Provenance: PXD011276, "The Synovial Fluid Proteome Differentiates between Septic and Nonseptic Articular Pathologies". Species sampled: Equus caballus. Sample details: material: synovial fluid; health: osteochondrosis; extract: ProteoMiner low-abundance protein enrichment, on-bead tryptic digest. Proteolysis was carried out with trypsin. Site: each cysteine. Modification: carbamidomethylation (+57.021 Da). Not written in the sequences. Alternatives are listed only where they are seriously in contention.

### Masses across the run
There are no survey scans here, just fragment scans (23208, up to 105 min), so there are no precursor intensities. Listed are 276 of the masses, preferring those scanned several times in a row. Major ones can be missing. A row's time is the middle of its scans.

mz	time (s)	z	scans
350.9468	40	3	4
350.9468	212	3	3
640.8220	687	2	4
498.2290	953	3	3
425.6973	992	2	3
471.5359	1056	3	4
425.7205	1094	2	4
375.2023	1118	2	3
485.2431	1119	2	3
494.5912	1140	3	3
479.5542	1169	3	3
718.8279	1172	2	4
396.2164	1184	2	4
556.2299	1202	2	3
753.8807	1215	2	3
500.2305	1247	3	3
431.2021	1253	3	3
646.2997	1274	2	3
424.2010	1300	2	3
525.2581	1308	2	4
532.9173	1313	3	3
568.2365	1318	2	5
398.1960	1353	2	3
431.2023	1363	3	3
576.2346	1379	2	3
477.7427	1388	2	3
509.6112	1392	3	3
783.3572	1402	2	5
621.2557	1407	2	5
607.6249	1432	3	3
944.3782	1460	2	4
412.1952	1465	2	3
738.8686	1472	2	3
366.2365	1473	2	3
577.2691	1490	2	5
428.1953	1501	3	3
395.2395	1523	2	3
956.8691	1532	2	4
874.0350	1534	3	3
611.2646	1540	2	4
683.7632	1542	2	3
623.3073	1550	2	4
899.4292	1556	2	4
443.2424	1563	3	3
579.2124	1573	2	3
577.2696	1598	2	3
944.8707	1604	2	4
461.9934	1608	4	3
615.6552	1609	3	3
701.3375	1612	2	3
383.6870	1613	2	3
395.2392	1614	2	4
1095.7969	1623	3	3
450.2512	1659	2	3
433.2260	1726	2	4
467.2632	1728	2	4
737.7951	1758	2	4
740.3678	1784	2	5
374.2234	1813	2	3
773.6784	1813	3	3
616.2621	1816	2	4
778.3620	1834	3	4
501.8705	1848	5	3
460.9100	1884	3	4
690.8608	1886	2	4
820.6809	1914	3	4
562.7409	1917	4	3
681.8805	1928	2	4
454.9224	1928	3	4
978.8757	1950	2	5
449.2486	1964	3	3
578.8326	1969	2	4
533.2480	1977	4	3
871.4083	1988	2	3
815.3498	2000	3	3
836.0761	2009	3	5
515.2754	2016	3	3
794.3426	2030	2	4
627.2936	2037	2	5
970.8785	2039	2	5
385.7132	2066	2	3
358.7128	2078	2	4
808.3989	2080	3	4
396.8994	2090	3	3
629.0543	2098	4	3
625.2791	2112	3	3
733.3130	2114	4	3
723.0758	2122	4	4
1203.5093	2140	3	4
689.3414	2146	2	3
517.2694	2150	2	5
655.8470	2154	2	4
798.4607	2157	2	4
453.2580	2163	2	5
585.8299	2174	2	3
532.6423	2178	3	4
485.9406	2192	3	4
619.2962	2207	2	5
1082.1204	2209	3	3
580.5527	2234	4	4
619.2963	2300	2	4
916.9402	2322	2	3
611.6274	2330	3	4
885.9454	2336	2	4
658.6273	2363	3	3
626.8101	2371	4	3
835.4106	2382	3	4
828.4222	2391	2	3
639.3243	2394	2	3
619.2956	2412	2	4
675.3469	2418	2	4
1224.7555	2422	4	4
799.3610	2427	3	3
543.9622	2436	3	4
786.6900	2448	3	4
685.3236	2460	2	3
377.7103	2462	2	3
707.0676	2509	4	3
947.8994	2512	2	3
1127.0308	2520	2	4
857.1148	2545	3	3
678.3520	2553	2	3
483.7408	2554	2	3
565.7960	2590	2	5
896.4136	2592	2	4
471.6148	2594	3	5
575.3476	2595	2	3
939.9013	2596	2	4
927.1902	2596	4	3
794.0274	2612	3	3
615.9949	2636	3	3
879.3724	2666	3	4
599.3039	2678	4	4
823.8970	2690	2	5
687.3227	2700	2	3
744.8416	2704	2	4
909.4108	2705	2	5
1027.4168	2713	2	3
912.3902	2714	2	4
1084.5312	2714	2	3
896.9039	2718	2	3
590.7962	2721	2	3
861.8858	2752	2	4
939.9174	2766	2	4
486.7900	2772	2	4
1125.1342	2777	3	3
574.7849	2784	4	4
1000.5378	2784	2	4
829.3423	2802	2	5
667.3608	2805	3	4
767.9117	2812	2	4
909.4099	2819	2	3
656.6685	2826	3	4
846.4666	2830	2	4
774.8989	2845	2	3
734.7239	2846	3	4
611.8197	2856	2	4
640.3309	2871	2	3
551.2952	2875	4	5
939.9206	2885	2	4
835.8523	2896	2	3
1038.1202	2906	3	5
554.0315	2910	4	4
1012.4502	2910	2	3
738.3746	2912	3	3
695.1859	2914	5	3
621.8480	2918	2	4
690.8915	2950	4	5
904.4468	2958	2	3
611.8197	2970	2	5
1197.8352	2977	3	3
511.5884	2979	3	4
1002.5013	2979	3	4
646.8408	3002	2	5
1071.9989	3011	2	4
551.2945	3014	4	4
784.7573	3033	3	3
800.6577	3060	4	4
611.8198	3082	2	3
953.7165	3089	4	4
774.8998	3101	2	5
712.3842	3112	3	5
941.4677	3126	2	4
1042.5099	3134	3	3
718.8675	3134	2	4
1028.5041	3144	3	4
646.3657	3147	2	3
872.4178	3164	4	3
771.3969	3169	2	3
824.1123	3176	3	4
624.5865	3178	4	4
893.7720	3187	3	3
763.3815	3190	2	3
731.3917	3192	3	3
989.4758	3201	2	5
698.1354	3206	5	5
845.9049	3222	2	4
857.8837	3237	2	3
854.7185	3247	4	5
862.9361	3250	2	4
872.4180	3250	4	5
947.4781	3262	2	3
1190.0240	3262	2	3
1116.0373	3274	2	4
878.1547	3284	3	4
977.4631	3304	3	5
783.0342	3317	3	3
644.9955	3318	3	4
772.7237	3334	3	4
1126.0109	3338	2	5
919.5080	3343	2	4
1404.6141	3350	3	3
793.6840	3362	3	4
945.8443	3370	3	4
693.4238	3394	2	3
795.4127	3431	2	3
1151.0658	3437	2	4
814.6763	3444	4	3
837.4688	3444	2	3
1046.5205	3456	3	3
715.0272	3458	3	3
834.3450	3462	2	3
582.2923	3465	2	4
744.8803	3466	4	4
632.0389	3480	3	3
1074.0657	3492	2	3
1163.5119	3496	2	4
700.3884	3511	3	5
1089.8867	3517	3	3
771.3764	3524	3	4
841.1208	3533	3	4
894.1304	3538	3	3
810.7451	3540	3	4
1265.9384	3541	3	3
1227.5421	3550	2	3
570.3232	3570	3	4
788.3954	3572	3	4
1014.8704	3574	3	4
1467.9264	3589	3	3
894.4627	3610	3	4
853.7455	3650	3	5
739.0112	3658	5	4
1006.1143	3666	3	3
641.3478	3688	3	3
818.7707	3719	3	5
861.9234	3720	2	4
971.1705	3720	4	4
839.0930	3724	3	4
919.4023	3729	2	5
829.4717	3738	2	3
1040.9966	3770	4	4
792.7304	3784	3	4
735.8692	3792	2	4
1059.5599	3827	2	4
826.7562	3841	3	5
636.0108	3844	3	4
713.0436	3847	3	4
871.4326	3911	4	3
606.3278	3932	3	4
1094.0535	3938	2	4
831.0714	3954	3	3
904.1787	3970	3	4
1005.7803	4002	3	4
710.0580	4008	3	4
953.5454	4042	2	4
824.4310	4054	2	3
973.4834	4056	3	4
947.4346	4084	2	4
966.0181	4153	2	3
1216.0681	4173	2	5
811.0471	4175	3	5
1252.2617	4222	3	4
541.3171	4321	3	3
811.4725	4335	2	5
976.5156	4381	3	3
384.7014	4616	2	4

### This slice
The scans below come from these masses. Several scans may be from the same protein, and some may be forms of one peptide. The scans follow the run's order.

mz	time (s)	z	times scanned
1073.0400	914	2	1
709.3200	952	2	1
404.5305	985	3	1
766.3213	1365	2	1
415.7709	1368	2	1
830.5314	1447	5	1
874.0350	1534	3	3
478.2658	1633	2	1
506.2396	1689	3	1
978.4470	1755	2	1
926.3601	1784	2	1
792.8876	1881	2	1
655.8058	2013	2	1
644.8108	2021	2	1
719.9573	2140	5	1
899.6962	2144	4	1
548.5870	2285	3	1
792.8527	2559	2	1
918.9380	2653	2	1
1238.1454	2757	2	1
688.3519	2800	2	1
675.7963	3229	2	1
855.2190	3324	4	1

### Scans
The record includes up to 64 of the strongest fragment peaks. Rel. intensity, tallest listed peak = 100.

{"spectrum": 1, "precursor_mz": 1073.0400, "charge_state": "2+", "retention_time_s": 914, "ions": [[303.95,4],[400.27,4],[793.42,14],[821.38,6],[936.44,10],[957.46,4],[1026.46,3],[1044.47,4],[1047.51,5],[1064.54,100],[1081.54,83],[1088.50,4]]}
Candidate sequences: not identified

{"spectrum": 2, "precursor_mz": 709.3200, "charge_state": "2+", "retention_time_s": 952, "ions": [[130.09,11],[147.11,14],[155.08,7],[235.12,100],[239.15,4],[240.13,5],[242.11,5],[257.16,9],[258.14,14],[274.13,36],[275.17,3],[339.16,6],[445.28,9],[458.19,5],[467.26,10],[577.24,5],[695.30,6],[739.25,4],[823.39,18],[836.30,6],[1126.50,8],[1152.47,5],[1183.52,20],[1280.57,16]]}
Candidate sequences: {"HPGSSEPGSDGLQK with a sodium ion in place of a proton (+21.982 Da); the site is not settled": "good"}
Assignments: 130.09 y1-NH3+, 147.11 y1+, 155.08 internal-PG, 235.12 b2+, 242.11 internal-PGS, 257.16 y2-H2O+, 258.14 y2-NH3+, 274.13 b3-H2O+, 275.17 y2+, 445.28 y4+, 458.19 internal-PGSSE, 577.24 b6-H2O+, 823.39 y8+, 1126.50 y11+, 1183.52 y12+, 1280.57 y13+

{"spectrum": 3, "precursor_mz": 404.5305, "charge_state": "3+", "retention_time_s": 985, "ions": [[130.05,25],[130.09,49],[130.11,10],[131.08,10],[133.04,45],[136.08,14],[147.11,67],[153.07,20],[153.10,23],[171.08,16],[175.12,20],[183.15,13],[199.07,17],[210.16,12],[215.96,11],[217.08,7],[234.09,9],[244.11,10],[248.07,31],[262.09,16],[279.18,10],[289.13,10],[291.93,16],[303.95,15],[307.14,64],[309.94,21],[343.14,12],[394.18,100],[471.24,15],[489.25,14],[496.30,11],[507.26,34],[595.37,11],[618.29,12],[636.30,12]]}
Candidate sequences: {"KVCTSELSCK": "firm"}
Assignments: 130.09 y1-NH3+, 133.04 imm C(cam), 147.11 y1+, 199.07 internal-SE-H2O, 210.16 b2-H2O+, 217.08 internal-SE, 234.09 internal-CT-CO, 248.07 internal-SC, 262.09 internal-CT, 289.13 y2-H2O+, 307.14 y2+, 394.18 y3+, 471.24 b4-H2O+, 489.25 b4+, 507.26 y4+, 618.29 y5-H2O+, 636.30 y5+

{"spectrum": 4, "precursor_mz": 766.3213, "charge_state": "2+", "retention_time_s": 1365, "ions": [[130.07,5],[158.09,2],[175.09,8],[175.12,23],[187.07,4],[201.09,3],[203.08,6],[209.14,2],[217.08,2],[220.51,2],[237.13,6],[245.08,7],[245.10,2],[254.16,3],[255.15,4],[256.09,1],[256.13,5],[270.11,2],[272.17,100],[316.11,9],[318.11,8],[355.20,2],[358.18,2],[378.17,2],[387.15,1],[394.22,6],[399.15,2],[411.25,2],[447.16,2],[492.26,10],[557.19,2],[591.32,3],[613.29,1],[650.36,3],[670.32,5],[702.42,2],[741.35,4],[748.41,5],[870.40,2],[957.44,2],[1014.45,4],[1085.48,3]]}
Candidate sequences: {"MADEAGSEAGPEDPR": "firm"}
Assignments: 158.09 y1-NH3+, 175.09 a2+, 175.12 y1+, 187.07 internal-AD, 201.09 internal-EA, 203.08 b2+, 217.08 internal-SE, 245.08 internal-DE, 254.16 y2-H2O+, 255.15 y2-NH3+, 272.17 y2+, 316.11 internal-ADE, 318.11 b3+, 387.15 internal-ADEA, 399.15 internal-GPED, 447.16 b4+, 613.29 y5+, 670.32 y6+, 741.35 y7+, 870.40 y8+, 957.44 y9+, 1014.45 y10+, 1085.48 y11+

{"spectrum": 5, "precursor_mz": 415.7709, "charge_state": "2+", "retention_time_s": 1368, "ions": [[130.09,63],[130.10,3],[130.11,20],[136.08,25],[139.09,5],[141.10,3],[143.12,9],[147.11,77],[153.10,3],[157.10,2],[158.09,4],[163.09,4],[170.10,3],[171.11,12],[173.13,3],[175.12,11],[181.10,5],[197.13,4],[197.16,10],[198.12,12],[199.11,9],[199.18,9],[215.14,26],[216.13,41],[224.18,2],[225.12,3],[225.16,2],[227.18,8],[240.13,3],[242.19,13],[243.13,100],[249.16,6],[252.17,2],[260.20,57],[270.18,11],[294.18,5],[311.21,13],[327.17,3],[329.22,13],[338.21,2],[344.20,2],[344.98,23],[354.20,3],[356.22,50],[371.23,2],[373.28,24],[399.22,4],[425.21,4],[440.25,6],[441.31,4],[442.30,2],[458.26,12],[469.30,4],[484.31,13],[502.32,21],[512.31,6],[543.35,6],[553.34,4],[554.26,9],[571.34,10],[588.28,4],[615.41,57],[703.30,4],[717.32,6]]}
Candidate sequences: {"SKIEILK": "firm"}
Assignments: 130.09 y1-NH3+, 147.11 y1+, 198.12 b2-H2O+, 199.11 b2-NH3+, 199.18 internal-IL-CO, 215.14 internal-IE-CO, 216.13 b2+, 225.12 internal-IE-H2O, 227.18 internal-IL, 242.19 y2-H2O+, 243.13 internal-IE, 260.20 y2+, 311.21 b3-H2O+, 329.22 b3+, 338.21 internal-IEI-H2O, 356.22 internal-IEI, 371.23 internal-KIE, 373.28 y3+, 440.25 b4-H2O+, 458.26 b4+, 469.30 internal-IEIL, 484.31 y4-H2O+, 502.32 y4+, 543.35 a5+, 553.34 b5-H2O+, 571.34 b5+, 615.41 y5+

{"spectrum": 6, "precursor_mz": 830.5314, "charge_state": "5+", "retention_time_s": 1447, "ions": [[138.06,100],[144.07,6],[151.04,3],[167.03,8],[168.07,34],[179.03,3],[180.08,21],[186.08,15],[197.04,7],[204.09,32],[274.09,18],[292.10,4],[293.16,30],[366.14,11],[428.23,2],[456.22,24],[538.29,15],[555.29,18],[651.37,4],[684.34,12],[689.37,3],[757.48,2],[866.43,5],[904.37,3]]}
Candidate sequences: no reliable match

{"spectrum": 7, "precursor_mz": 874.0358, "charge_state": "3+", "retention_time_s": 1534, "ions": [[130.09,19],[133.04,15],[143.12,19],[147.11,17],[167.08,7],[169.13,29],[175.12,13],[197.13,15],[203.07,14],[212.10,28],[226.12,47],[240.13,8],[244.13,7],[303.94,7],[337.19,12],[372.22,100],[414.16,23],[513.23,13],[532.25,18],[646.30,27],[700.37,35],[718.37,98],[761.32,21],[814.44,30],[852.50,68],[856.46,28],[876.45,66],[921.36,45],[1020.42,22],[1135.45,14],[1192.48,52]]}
Candidate sequences: {"VPNSDQKDSDGDGIGDVCDNCPQK": "good"}
Assignments: 130.09 y1-NH3+, 133.04 imm C(cam), 147.11 y1+, 169.13 a2+, 197.13 b2+, 203.07 internal-SD, 212.10 internal-PN, 226.12 internal-PQ, 244.13 internal-KD, 372.22 y3+, 414.16 internal-PNSD, 513.23 b5+, 532.25 y4+, 646.30 y5+, 761.32 y6+, 921.36 y7+, 1020.42 y8+, 1135.45 y9+, 1192.48 y10+

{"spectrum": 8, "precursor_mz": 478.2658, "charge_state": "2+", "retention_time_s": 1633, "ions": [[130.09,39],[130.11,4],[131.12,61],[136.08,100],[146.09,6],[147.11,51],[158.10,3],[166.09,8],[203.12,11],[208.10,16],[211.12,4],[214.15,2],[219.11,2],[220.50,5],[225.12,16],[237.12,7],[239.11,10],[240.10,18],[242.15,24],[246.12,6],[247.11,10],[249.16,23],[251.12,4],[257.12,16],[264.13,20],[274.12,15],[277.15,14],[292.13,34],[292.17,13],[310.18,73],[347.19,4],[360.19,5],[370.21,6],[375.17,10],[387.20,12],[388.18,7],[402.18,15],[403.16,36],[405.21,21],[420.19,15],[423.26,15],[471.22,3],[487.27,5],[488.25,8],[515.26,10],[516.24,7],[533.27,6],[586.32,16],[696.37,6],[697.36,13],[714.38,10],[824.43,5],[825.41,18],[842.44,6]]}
Candidate sequences: {"IQQYIYK": "firm"}
Assignments: 130.09 y1-NH3+, 136.08 imm Y, 147.11 y1+, 214.15 a2+, 225.12 b2-NH3+, 242.15 b2+, 249.16 internal-YI-CO, 257.12 internal-QQ, 264.13 internal-QY-CO, 277.15 internal-YI, 292.13 internal-QY, 292.17 y2-H2O+, 310.18 y2+, 370.21 b3+, 405.21 internal-QYI, 420.19 internal-QQY, 423.26 y3+, 515.26 b4-H2O+, 516.24 b4-NH3+, 533.27 b4+, 586.32 y4+, 697.36 y5-NH3+, 714.38 y5+, 825.41 y6-NH3+, 842.44 y6+

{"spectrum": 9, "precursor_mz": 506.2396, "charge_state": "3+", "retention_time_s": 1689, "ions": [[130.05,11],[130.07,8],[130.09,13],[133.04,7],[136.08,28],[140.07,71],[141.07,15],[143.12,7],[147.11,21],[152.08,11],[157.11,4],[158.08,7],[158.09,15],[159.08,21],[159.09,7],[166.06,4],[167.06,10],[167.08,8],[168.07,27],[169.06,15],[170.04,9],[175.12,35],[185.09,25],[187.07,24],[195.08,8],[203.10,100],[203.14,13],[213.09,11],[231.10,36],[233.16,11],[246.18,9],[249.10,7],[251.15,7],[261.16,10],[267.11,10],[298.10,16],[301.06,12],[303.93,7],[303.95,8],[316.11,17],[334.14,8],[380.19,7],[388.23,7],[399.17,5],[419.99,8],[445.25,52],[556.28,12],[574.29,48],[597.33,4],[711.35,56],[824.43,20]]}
Candidate sequences: {"TEEGEFLHEGGGVR": "firm"}
Assignments: 157.11 y1-H2O+, 158.09 y1-NH3+, 159.08 internal-EG-CO, 169.06 internal-EG-H2O, 175.12 y1+, 187.07 internal-EG, 203.10 a2+, 213.09 b2-H2O+, 231.10 b2+, 233.16 internal-FL-CO, 249.10 internal-HE-H2O, 251.15 internal-LH, 261.16 internal-FL, 267.11 internal-HE, 298.10 internal-EEG-H2O, 316.11 internal-EEG, 334.14 internal-GEF, 380.19 internal-LHE, 388.23 y4+, 445.25 y5+, 556.28 y6-H2O+, 574.29 y6+, 711.35 y7+, 824.43 y8+

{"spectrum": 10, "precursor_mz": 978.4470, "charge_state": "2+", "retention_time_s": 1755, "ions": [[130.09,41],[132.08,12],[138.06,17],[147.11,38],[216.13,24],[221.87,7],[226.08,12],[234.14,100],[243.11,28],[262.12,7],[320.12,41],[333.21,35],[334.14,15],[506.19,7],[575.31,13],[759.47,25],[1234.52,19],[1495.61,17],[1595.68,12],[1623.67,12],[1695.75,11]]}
Candidate sequences: {"GDFADAGNRDNTFNQVSK": "good"}
Assignments: 130.09 y1-NH3+, 147.11 y1+, 216.13 y2-H2O+, 234.14 y2+, 243.11 internal-NQ, 262.12 internal-FN, 320.12 b3+, 333.21 y3+, 334.14 internal-DFA, 506.19 b5+, 575.31 y5+, 1234.52 b12+, 1495.61 b14+, 1595.68 a15+, 1623.67 b15+

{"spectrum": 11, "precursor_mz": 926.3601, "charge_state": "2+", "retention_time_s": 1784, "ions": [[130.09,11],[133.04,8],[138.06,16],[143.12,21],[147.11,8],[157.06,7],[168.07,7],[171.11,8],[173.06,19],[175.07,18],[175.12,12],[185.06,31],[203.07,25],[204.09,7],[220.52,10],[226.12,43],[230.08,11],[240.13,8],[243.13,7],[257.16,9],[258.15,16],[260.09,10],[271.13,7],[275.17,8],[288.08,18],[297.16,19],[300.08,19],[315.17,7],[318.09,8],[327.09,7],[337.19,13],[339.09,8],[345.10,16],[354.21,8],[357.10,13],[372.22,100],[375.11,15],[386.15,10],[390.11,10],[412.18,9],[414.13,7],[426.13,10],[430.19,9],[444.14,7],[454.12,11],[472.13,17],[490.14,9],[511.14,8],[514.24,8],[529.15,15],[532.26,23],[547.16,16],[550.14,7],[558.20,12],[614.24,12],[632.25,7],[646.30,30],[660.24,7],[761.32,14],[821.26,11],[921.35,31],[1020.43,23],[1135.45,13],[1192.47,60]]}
Relative to scan 7, the neutral mass is about 768.38 Da lighter. Recurring here: scan 7's y3+, y4+, y5+, y6+, y7+, y8+, y9+ and y10+.
Candidate sequences: {"DSDGDGIGDVCDNCPQK": "firm"}
Assignments: 130.09 y1-NH3+, 133.04 imm C(cam), 143.12 internal-GI-CO, 147.11 y1+, 171.11 internal-GI, 173.06 internal-DG, 175.07 a2+, 185.06 b2-H2O+, 203.07 b2+, 226.12 internal-PQ, 230.08 internal-DN, 257.16 y2-H2O+, 258.15 y2-NH3+, 260.09 internal-SDG, 275.17 y2+, 288.08 internal-DGD, 300.08 b3-H2O+, 318.09 b3+, 345.10 internal-DGDG, 354.21 y3-H2O+, 357.10 b4-H2O+, 372.22 y3+, 375.11 b4+, 386.15 internal-CPQ, 390.11 internal-CDN, 472.13 b5-H2O+, 490.14 b5+, 514.24 y4-H2O+, 529.15 b6-H2O+, 532.26 y4+, 547.16 b6+, 550.14 internal-CDNC, 632.25 a7+, 646.30 y5+, 660.24 b7+, 761.32 y6+, 921.35 y7+, 1020.43 y8+, 1135.45 y9+, 1192.47 y10+

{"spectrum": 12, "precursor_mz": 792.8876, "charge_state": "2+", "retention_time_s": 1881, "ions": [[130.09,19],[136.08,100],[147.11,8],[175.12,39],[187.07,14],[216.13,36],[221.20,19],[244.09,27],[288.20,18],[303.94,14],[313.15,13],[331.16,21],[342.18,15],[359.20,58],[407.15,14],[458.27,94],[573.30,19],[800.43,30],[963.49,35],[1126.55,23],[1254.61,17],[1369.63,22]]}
Candidate sequences: {"SKDQYYNIDVPSR": "firm"}
Assignments: 136.08 imm Y, 175.12 y1+, 216.13 b2+, 244.09 internal-DQ, 313.15 b3-H2O+, 331.16 b3+, 342.18 y3-NH3+, 359.20 y3+, 407.15 internal-DQY, 458.27 y4+, 573.30 y5+, 800.43 y7+, 963.49 y8+, 1126.55 y9+, 1254.61 y10+, 1369.63 y11+

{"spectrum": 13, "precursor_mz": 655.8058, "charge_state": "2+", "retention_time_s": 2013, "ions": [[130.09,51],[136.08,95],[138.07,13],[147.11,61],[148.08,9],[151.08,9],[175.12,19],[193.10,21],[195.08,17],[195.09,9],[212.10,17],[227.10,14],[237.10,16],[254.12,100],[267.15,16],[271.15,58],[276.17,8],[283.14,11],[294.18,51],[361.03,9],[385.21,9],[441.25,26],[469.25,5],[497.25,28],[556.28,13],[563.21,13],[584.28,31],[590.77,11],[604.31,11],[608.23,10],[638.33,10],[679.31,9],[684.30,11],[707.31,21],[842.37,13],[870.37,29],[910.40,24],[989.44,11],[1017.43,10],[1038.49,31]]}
Candidate sequences: {"NRPESVYFFK, carrying an aluminium ion in place of three protons (+23.958 Da) at an undetermined site": "good"}
Assignments: 130.09 y1-NH3+, 136.08 imm Y, 147.11 y1+, 254.12 b2-NH3+, 271.15 b2+, 276.17 y2-H2O+, 294.18 y2+, 441.25 y3+, 604.31 y4+, 608.23 b5+, 679.31 a6+, 707.31 b6+, 842.37 a7+, 870.37 b7+, 989.44 a8+, 1017.43 b8+

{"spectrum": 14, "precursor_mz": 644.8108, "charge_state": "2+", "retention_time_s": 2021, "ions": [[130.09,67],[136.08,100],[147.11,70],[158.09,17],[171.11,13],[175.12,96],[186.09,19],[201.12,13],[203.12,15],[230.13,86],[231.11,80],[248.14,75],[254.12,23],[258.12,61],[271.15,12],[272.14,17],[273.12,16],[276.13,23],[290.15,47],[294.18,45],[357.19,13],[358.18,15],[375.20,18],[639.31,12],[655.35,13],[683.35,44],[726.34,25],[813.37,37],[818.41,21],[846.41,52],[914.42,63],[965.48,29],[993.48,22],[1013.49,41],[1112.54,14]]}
Candidate sequences: {"QFVTSSTTFN[Deamidated]R": "good"}
Assignments: 158.09 y1-NH3+, 175.12 y1+, 201.12 internal-VT, 248.14 a2+, 258.12 b2-H2O+, 272.14 y2-H2O+, 273.12 y2-NH3+, 276.13 b2+, 290.15 y2+, 357.19 b3-H2O+, 358.18 b3-NH3+, 375.20 b3+, 639.31 y5+, 726.34 y6+, 813.37 y7+, 914.42 y8+, 1013.49 y9+

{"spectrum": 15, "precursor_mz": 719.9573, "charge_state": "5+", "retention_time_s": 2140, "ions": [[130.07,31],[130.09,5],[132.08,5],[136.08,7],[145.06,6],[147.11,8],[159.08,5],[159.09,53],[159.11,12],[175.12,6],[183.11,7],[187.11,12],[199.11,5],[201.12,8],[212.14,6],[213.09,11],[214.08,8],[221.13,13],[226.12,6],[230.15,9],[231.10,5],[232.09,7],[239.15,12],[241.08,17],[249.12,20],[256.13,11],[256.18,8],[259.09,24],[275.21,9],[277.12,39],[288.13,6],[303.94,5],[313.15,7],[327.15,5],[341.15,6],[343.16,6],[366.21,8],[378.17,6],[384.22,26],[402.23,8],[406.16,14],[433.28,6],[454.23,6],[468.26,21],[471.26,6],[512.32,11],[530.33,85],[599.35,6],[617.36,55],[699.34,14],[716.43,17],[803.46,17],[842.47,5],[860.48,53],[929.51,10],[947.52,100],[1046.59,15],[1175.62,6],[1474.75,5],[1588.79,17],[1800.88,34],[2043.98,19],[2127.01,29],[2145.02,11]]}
Candidate sequences: {"VRPDSSGHGNTRPINPDWGTFEEVSGSVSPGTKK": "firm"}
Assignments: 130.09 y1-NH3+, 145.06 internal-SG, 147.11 y1+, 159.08 internal-GT, 159.09 imm W, 159.11 internal-VS-CO, 187.11 internal-VS, 212.14 internal-TK-H2O, 213.09 internal-PD, 214.08 internal-SSG-H2O, 221.13 internal-TF-CO, 226.12 b4-NH3++, 230.15 internal-TK, 231.10 internal-EE-CO, 232.09 internal-SSG, 239.15 b2-NH3+, 241.08 internal-EE-H2O, 249.12 internal-TF, 256.13 internal-PGT, 256.18 b2+, 259.09 internal-EE, 275.21 y2+, 277.12 internal-FE, 313.15 b6-NH3++, 343.16 internal-SPGT, 378.17 internal-TFE, 384.22 internal-PGTK, 402.23 y8++, 406.16 internal-FEE, 433.28 y4+, 468.26 b4+, 512.32 y5-H2O+, 530.33 y5+, 599.35 y6-H2O+, 617.36 y6+, 699.34 b7+, 716.43 y7+, 803.46 y8+, 842.47 y9-H2O+, 860.48 y9+, 929.51 y10-H2O+, 947.52 y10+, 1046.59 y11+, 1175.62 y12+, 1474.75 b14+, 1588.79 b15+, 1800.88 b17+, 2043.98 b19+, 2127.01 b20-H2O+, 2145.02 b20+

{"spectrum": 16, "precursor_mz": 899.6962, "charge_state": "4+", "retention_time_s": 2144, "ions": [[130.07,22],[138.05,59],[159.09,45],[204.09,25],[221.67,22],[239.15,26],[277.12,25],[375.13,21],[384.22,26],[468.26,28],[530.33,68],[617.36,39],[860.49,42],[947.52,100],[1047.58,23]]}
Same neutral mass as scan 15, at another charge and at about the same time. The peaks in common include that scan's b4+, y5+, y6+, y9+ and y10+.
Candidate sequences: {"VRPDSSGHGNTRPINPDWGTFEEVSGSVSPGTKK": "tentative"}
Assignments: 159.09 imm W, 239.15 b2-NH3+, 277.12 internal-FE, 384.22 internal-PGTK, 468.26 b4+, 530.33 y5+, 617.36 y6+, 860.49 y9+, 947.52 y10+

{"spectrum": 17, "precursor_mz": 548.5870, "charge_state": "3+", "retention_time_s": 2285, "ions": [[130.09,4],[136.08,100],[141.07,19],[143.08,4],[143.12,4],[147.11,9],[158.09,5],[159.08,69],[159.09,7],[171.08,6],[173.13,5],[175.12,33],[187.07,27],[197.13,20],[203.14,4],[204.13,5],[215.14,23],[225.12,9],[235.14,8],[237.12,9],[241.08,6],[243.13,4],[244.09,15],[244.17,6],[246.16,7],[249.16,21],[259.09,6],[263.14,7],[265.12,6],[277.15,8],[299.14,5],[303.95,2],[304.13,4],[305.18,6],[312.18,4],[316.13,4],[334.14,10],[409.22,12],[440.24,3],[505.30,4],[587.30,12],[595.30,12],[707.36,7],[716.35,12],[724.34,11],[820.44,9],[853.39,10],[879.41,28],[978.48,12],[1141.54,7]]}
Candidate sequences: {"DAGASTYVYEFQHR": "firm"}
Assignments: 136.08 imm Y, 158.09 y1-NH3+, 159.08 a2+, 175.12 y1+, 187.07 b2+, 235.14 internal-YV-CO, 237.12 internal-TY-CO, 244.09 b3+, 263.14 internal-YV, 265.12 internal-TY, 312.18 y2+, 440.24 y3+, 587.30 y4+, 716.35 y5+, 879.41 y6+, 978.48 y7+, 1141.54 y8+

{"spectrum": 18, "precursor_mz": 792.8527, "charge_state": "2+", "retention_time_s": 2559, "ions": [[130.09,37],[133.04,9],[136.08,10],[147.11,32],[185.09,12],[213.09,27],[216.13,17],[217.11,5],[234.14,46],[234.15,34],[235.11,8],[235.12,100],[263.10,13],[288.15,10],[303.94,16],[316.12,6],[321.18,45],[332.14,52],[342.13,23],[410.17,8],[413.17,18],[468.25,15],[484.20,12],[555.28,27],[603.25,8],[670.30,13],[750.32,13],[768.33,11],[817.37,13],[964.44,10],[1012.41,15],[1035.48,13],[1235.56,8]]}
Candidate sequences: {"HPDEAAFFDSFSSK": "firm"}
Assignments: 130.09 y1-NH3+, 147.11 y1+, 185.09 internal-PD-CO, 213.09 internal-PD, 216.13 y2-H2O+, 217.11 b2-H2O+, 234.15 y2+, 235.11 internal-SF, 235.12 b2+, 263.10 internal-FD, 316.12 internal-DEA, 321.18 y3+, 332.14 b3-H2O+, 342.13 internal-PDE, 410.17 internal-FFD, 413.17 internal-PDEA, 468.25 y4+, 484.20 internal-PDEAA, 555.28 y5+, 603.25 b6-H2O+, 670.30 y6+, 750.32 b7-H2O+, 768.33 b7+, 817.37 y7+, 964.44 y8+, 1012.41 b9-H2O+, 1035.48 y9+, 1235.56 y11+

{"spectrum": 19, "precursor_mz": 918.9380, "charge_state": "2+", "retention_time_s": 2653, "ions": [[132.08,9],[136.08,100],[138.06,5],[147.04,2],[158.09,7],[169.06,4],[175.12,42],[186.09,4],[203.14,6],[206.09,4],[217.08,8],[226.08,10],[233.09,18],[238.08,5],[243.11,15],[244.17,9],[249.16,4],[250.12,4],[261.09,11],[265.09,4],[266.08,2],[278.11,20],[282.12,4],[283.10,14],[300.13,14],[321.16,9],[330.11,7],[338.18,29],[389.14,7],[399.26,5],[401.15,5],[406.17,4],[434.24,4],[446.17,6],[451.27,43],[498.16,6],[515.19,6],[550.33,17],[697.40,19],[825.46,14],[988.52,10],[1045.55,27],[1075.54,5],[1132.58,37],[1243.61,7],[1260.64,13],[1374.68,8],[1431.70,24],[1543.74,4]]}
Candidate sequences: {"YNQGNQSGYQFVLYR": "firm"}
Assignments: 136.08 imm Y, 158.09 y1-NH3+, 175.12 y1+, 186.09 internal-QG, 243.11 internal-NQ, 250.12 a2+, 261.09 b2-NH3+, 278.11 b2+, 300.13 internal-NQG, 321.16 y2-NH3+, 338.18 y2+, 389.14 b3-NH3+, 406.17 b3+, 434.24 y3-NH3+, 446.17 b4-NH3+, 451.27 y3+, 550.33 y4+, 697.40 y5+, 825.46 y6+, 988.52 y7+, 1045.55 y8+, 1132.58 y9+, 1243.61 y10-NH3+, 1260.64 y10+, 1374.68 y11+, 1431.70 y12+

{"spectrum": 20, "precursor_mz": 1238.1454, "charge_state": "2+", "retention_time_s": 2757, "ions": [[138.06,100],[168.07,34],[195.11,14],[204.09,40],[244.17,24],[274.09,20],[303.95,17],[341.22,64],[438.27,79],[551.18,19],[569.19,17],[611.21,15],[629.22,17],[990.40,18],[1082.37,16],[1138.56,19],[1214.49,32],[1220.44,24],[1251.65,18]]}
Candidate sequences: {"IASLTQNCHIIPAEDFVQPPPK": "tentative"}
Assignments: 244.17 y2+, 341.22 y3+, 438.27 y4+, 1138.56 b10+, 1251.65 b11+

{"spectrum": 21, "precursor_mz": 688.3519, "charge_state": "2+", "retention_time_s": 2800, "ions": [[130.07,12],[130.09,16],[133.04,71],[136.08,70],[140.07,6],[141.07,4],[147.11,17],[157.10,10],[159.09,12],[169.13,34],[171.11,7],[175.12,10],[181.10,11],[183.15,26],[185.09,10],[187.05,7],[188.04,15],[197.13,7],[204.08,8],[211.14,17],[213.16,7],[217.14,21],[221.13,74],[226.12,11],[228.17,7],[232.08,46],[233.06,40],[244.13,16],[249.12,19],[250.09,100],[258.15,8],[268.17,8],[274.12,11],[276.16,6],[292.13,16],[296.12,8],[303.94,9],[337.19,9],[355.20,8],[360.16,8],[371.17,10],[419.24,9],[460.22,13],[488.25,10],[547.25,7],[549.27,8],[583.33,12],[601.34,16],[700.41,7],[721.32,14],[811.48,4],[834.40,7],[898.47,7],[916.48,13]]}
Candidate sequences: {"LMDKIVESPLCA": "firm"}
Assignments: 133.04 imm C(cam), 217.14 a2+, 232.08 y2-H2O+, 250.09 y2+, 360.16 b3+, 371.17 internal-PLC, 460.22 y4+, 488.25 b4+, 547.25 y5+, 583.33 b5-H2O+, 601.34 b5+, 700.41 b6+, 898.47 b8-H2O+, 916.48 b8+

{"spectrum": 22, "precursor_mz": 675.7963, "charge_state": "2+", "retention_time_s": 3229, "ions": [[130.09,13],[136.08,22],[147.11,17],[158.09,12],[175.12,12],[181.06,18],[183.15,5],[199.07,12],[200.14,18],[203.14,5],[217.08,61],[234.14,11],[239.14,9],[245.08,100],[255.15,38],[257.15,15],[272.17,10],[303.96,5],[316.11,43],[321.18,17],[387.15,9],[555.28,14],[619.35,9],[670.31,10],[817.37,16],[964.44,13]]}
Against scan 18, this peptide measures about 234.11 Da lighter. Recurring here: that scan's y1+, y2+, y3+, y5+, y6+, y7+ and y8+.
Candidate sequences: {"DEAAFFDSFSSK": "firm"}
Assignments: 130.09 y1-NH3+, 147.11 y1+, 217.08 a2+, 234.14 y2+, 245.08 b2+, 316.11 b3+, 321.18 y3+, 387.15 b4+, 555.28 y5+, 670.31 y6+, 817.37 y7+, 964.44 y8+

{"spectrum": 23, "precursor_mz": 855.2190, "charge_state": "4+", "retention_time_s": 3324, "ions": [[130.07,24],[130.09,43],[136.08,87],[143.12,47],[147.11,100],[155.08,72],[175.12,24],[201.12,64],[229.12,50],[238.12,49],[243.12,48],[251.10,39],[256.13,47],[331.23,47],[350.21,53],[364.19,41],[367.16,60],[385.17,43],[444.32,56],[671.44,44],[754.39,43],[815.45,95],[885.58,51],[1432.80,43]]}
Candidate sequences: unassigned
Several fragments fit a peptide of similar m/z: EVVPRPHPGVTEATITGLEPGTEYTIQVIAIK (4+), giving 147.11 y1+, 229.12 b2+, 331.23 y3+, 444.32 y4+, 671.44 y6+, 815.45 b7+, 885.58 y8+, 1432.80 y13+

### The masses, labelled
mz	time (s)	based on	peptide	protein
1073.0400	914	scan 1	not assigned	-
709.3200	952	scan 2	HPGSSEPGSDGLQK, carrying a sodium ion in place of a proton (+21.982 Da) at an undetermined site	FGA
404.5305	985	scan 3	KVCTSELSCK	SMB domain-containing protein (F6VTD3)
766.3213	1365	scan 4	MADEAGSEAGPEDPR	FGA
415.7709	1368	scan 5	SKIEILK	FGA
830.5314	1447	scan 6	not assigned	-
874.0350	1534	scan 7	VPNSDQKDSDGDGIGDVCDNCPQK	COMP
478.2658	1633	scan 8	IQQYIYK	SMB domain-containing protein (F6VTD3)
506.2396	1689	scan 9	TEEGEFLHEGGGVR	FGA
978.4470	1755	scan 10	GDFADAGNRDNTFNQVSK	FGA
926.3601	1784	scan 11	DSDGDGIGDVCDNCPQK	COMP
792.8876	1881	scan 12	SKDQYYNIDVPSR	SMB domain-containing protein (F6VTD3)
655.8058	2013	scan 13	NRPESVYFFK and an aluminium ion in place of three protons (+23.958 Da), position not fixed by the fragments	SMB domain-containing protein (F6VTD3)
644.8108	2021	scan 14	QFVTSSTTFN[Deamidated]R	FGA
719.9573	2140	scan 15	VRPDSSGHGNTRPINPDWGTFEEVSGSVSPGTKK	FGA
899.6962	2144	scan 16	VRPDSSGHGNTRPINPDWGTFEEVSGSVSPGTKK (uncertain)	FGA, if the peptide is right
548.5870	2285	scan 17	DAGASTYVYEFQHR	Carboxylic ester hydrolase (A0A9L0SFT5)
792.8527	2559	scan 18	HPDEAAFFDSFSSK	FGA
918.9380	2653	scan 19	YNQGNQSGYQFVLYR	KNG1
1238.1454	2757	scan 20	IASLTQNCHIIPAEDFVQPPPK (uncertain)	KNG1, if the peptide is right
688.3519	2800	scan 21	LMDKIVESPLCA	SCGB1A1A
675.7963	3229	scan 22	DEAAFFDSFSSK	FGA
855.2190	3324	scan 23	not assigned	-

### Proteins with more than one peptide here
- Scans 2, 4, 5, 9, 10, 14, 15, 18 and 22: 9 peptides of Fibrinogen alpha chain (FGA, A0A3Q2HTG2). These scans cover residues 19-32, 112-129, 133-139, 451-464, 499-532, 622-635, 669-679 and 689-703 of its 733 residues. Scan 16 may belong here too.
- Scans 3, 8, 12 and 13: 4 peptides of SMB domain-containing protein (F6VTD3). These scans cover residues 62-71, 220-229, 234-240 and 341-353 of its 374 residues.
- Scans 7 and 11: 2 peptides of Cartilage oligomeric matrix protein (COMP, F6U3D3). These scans cover residues 394-417 of its 761 residues.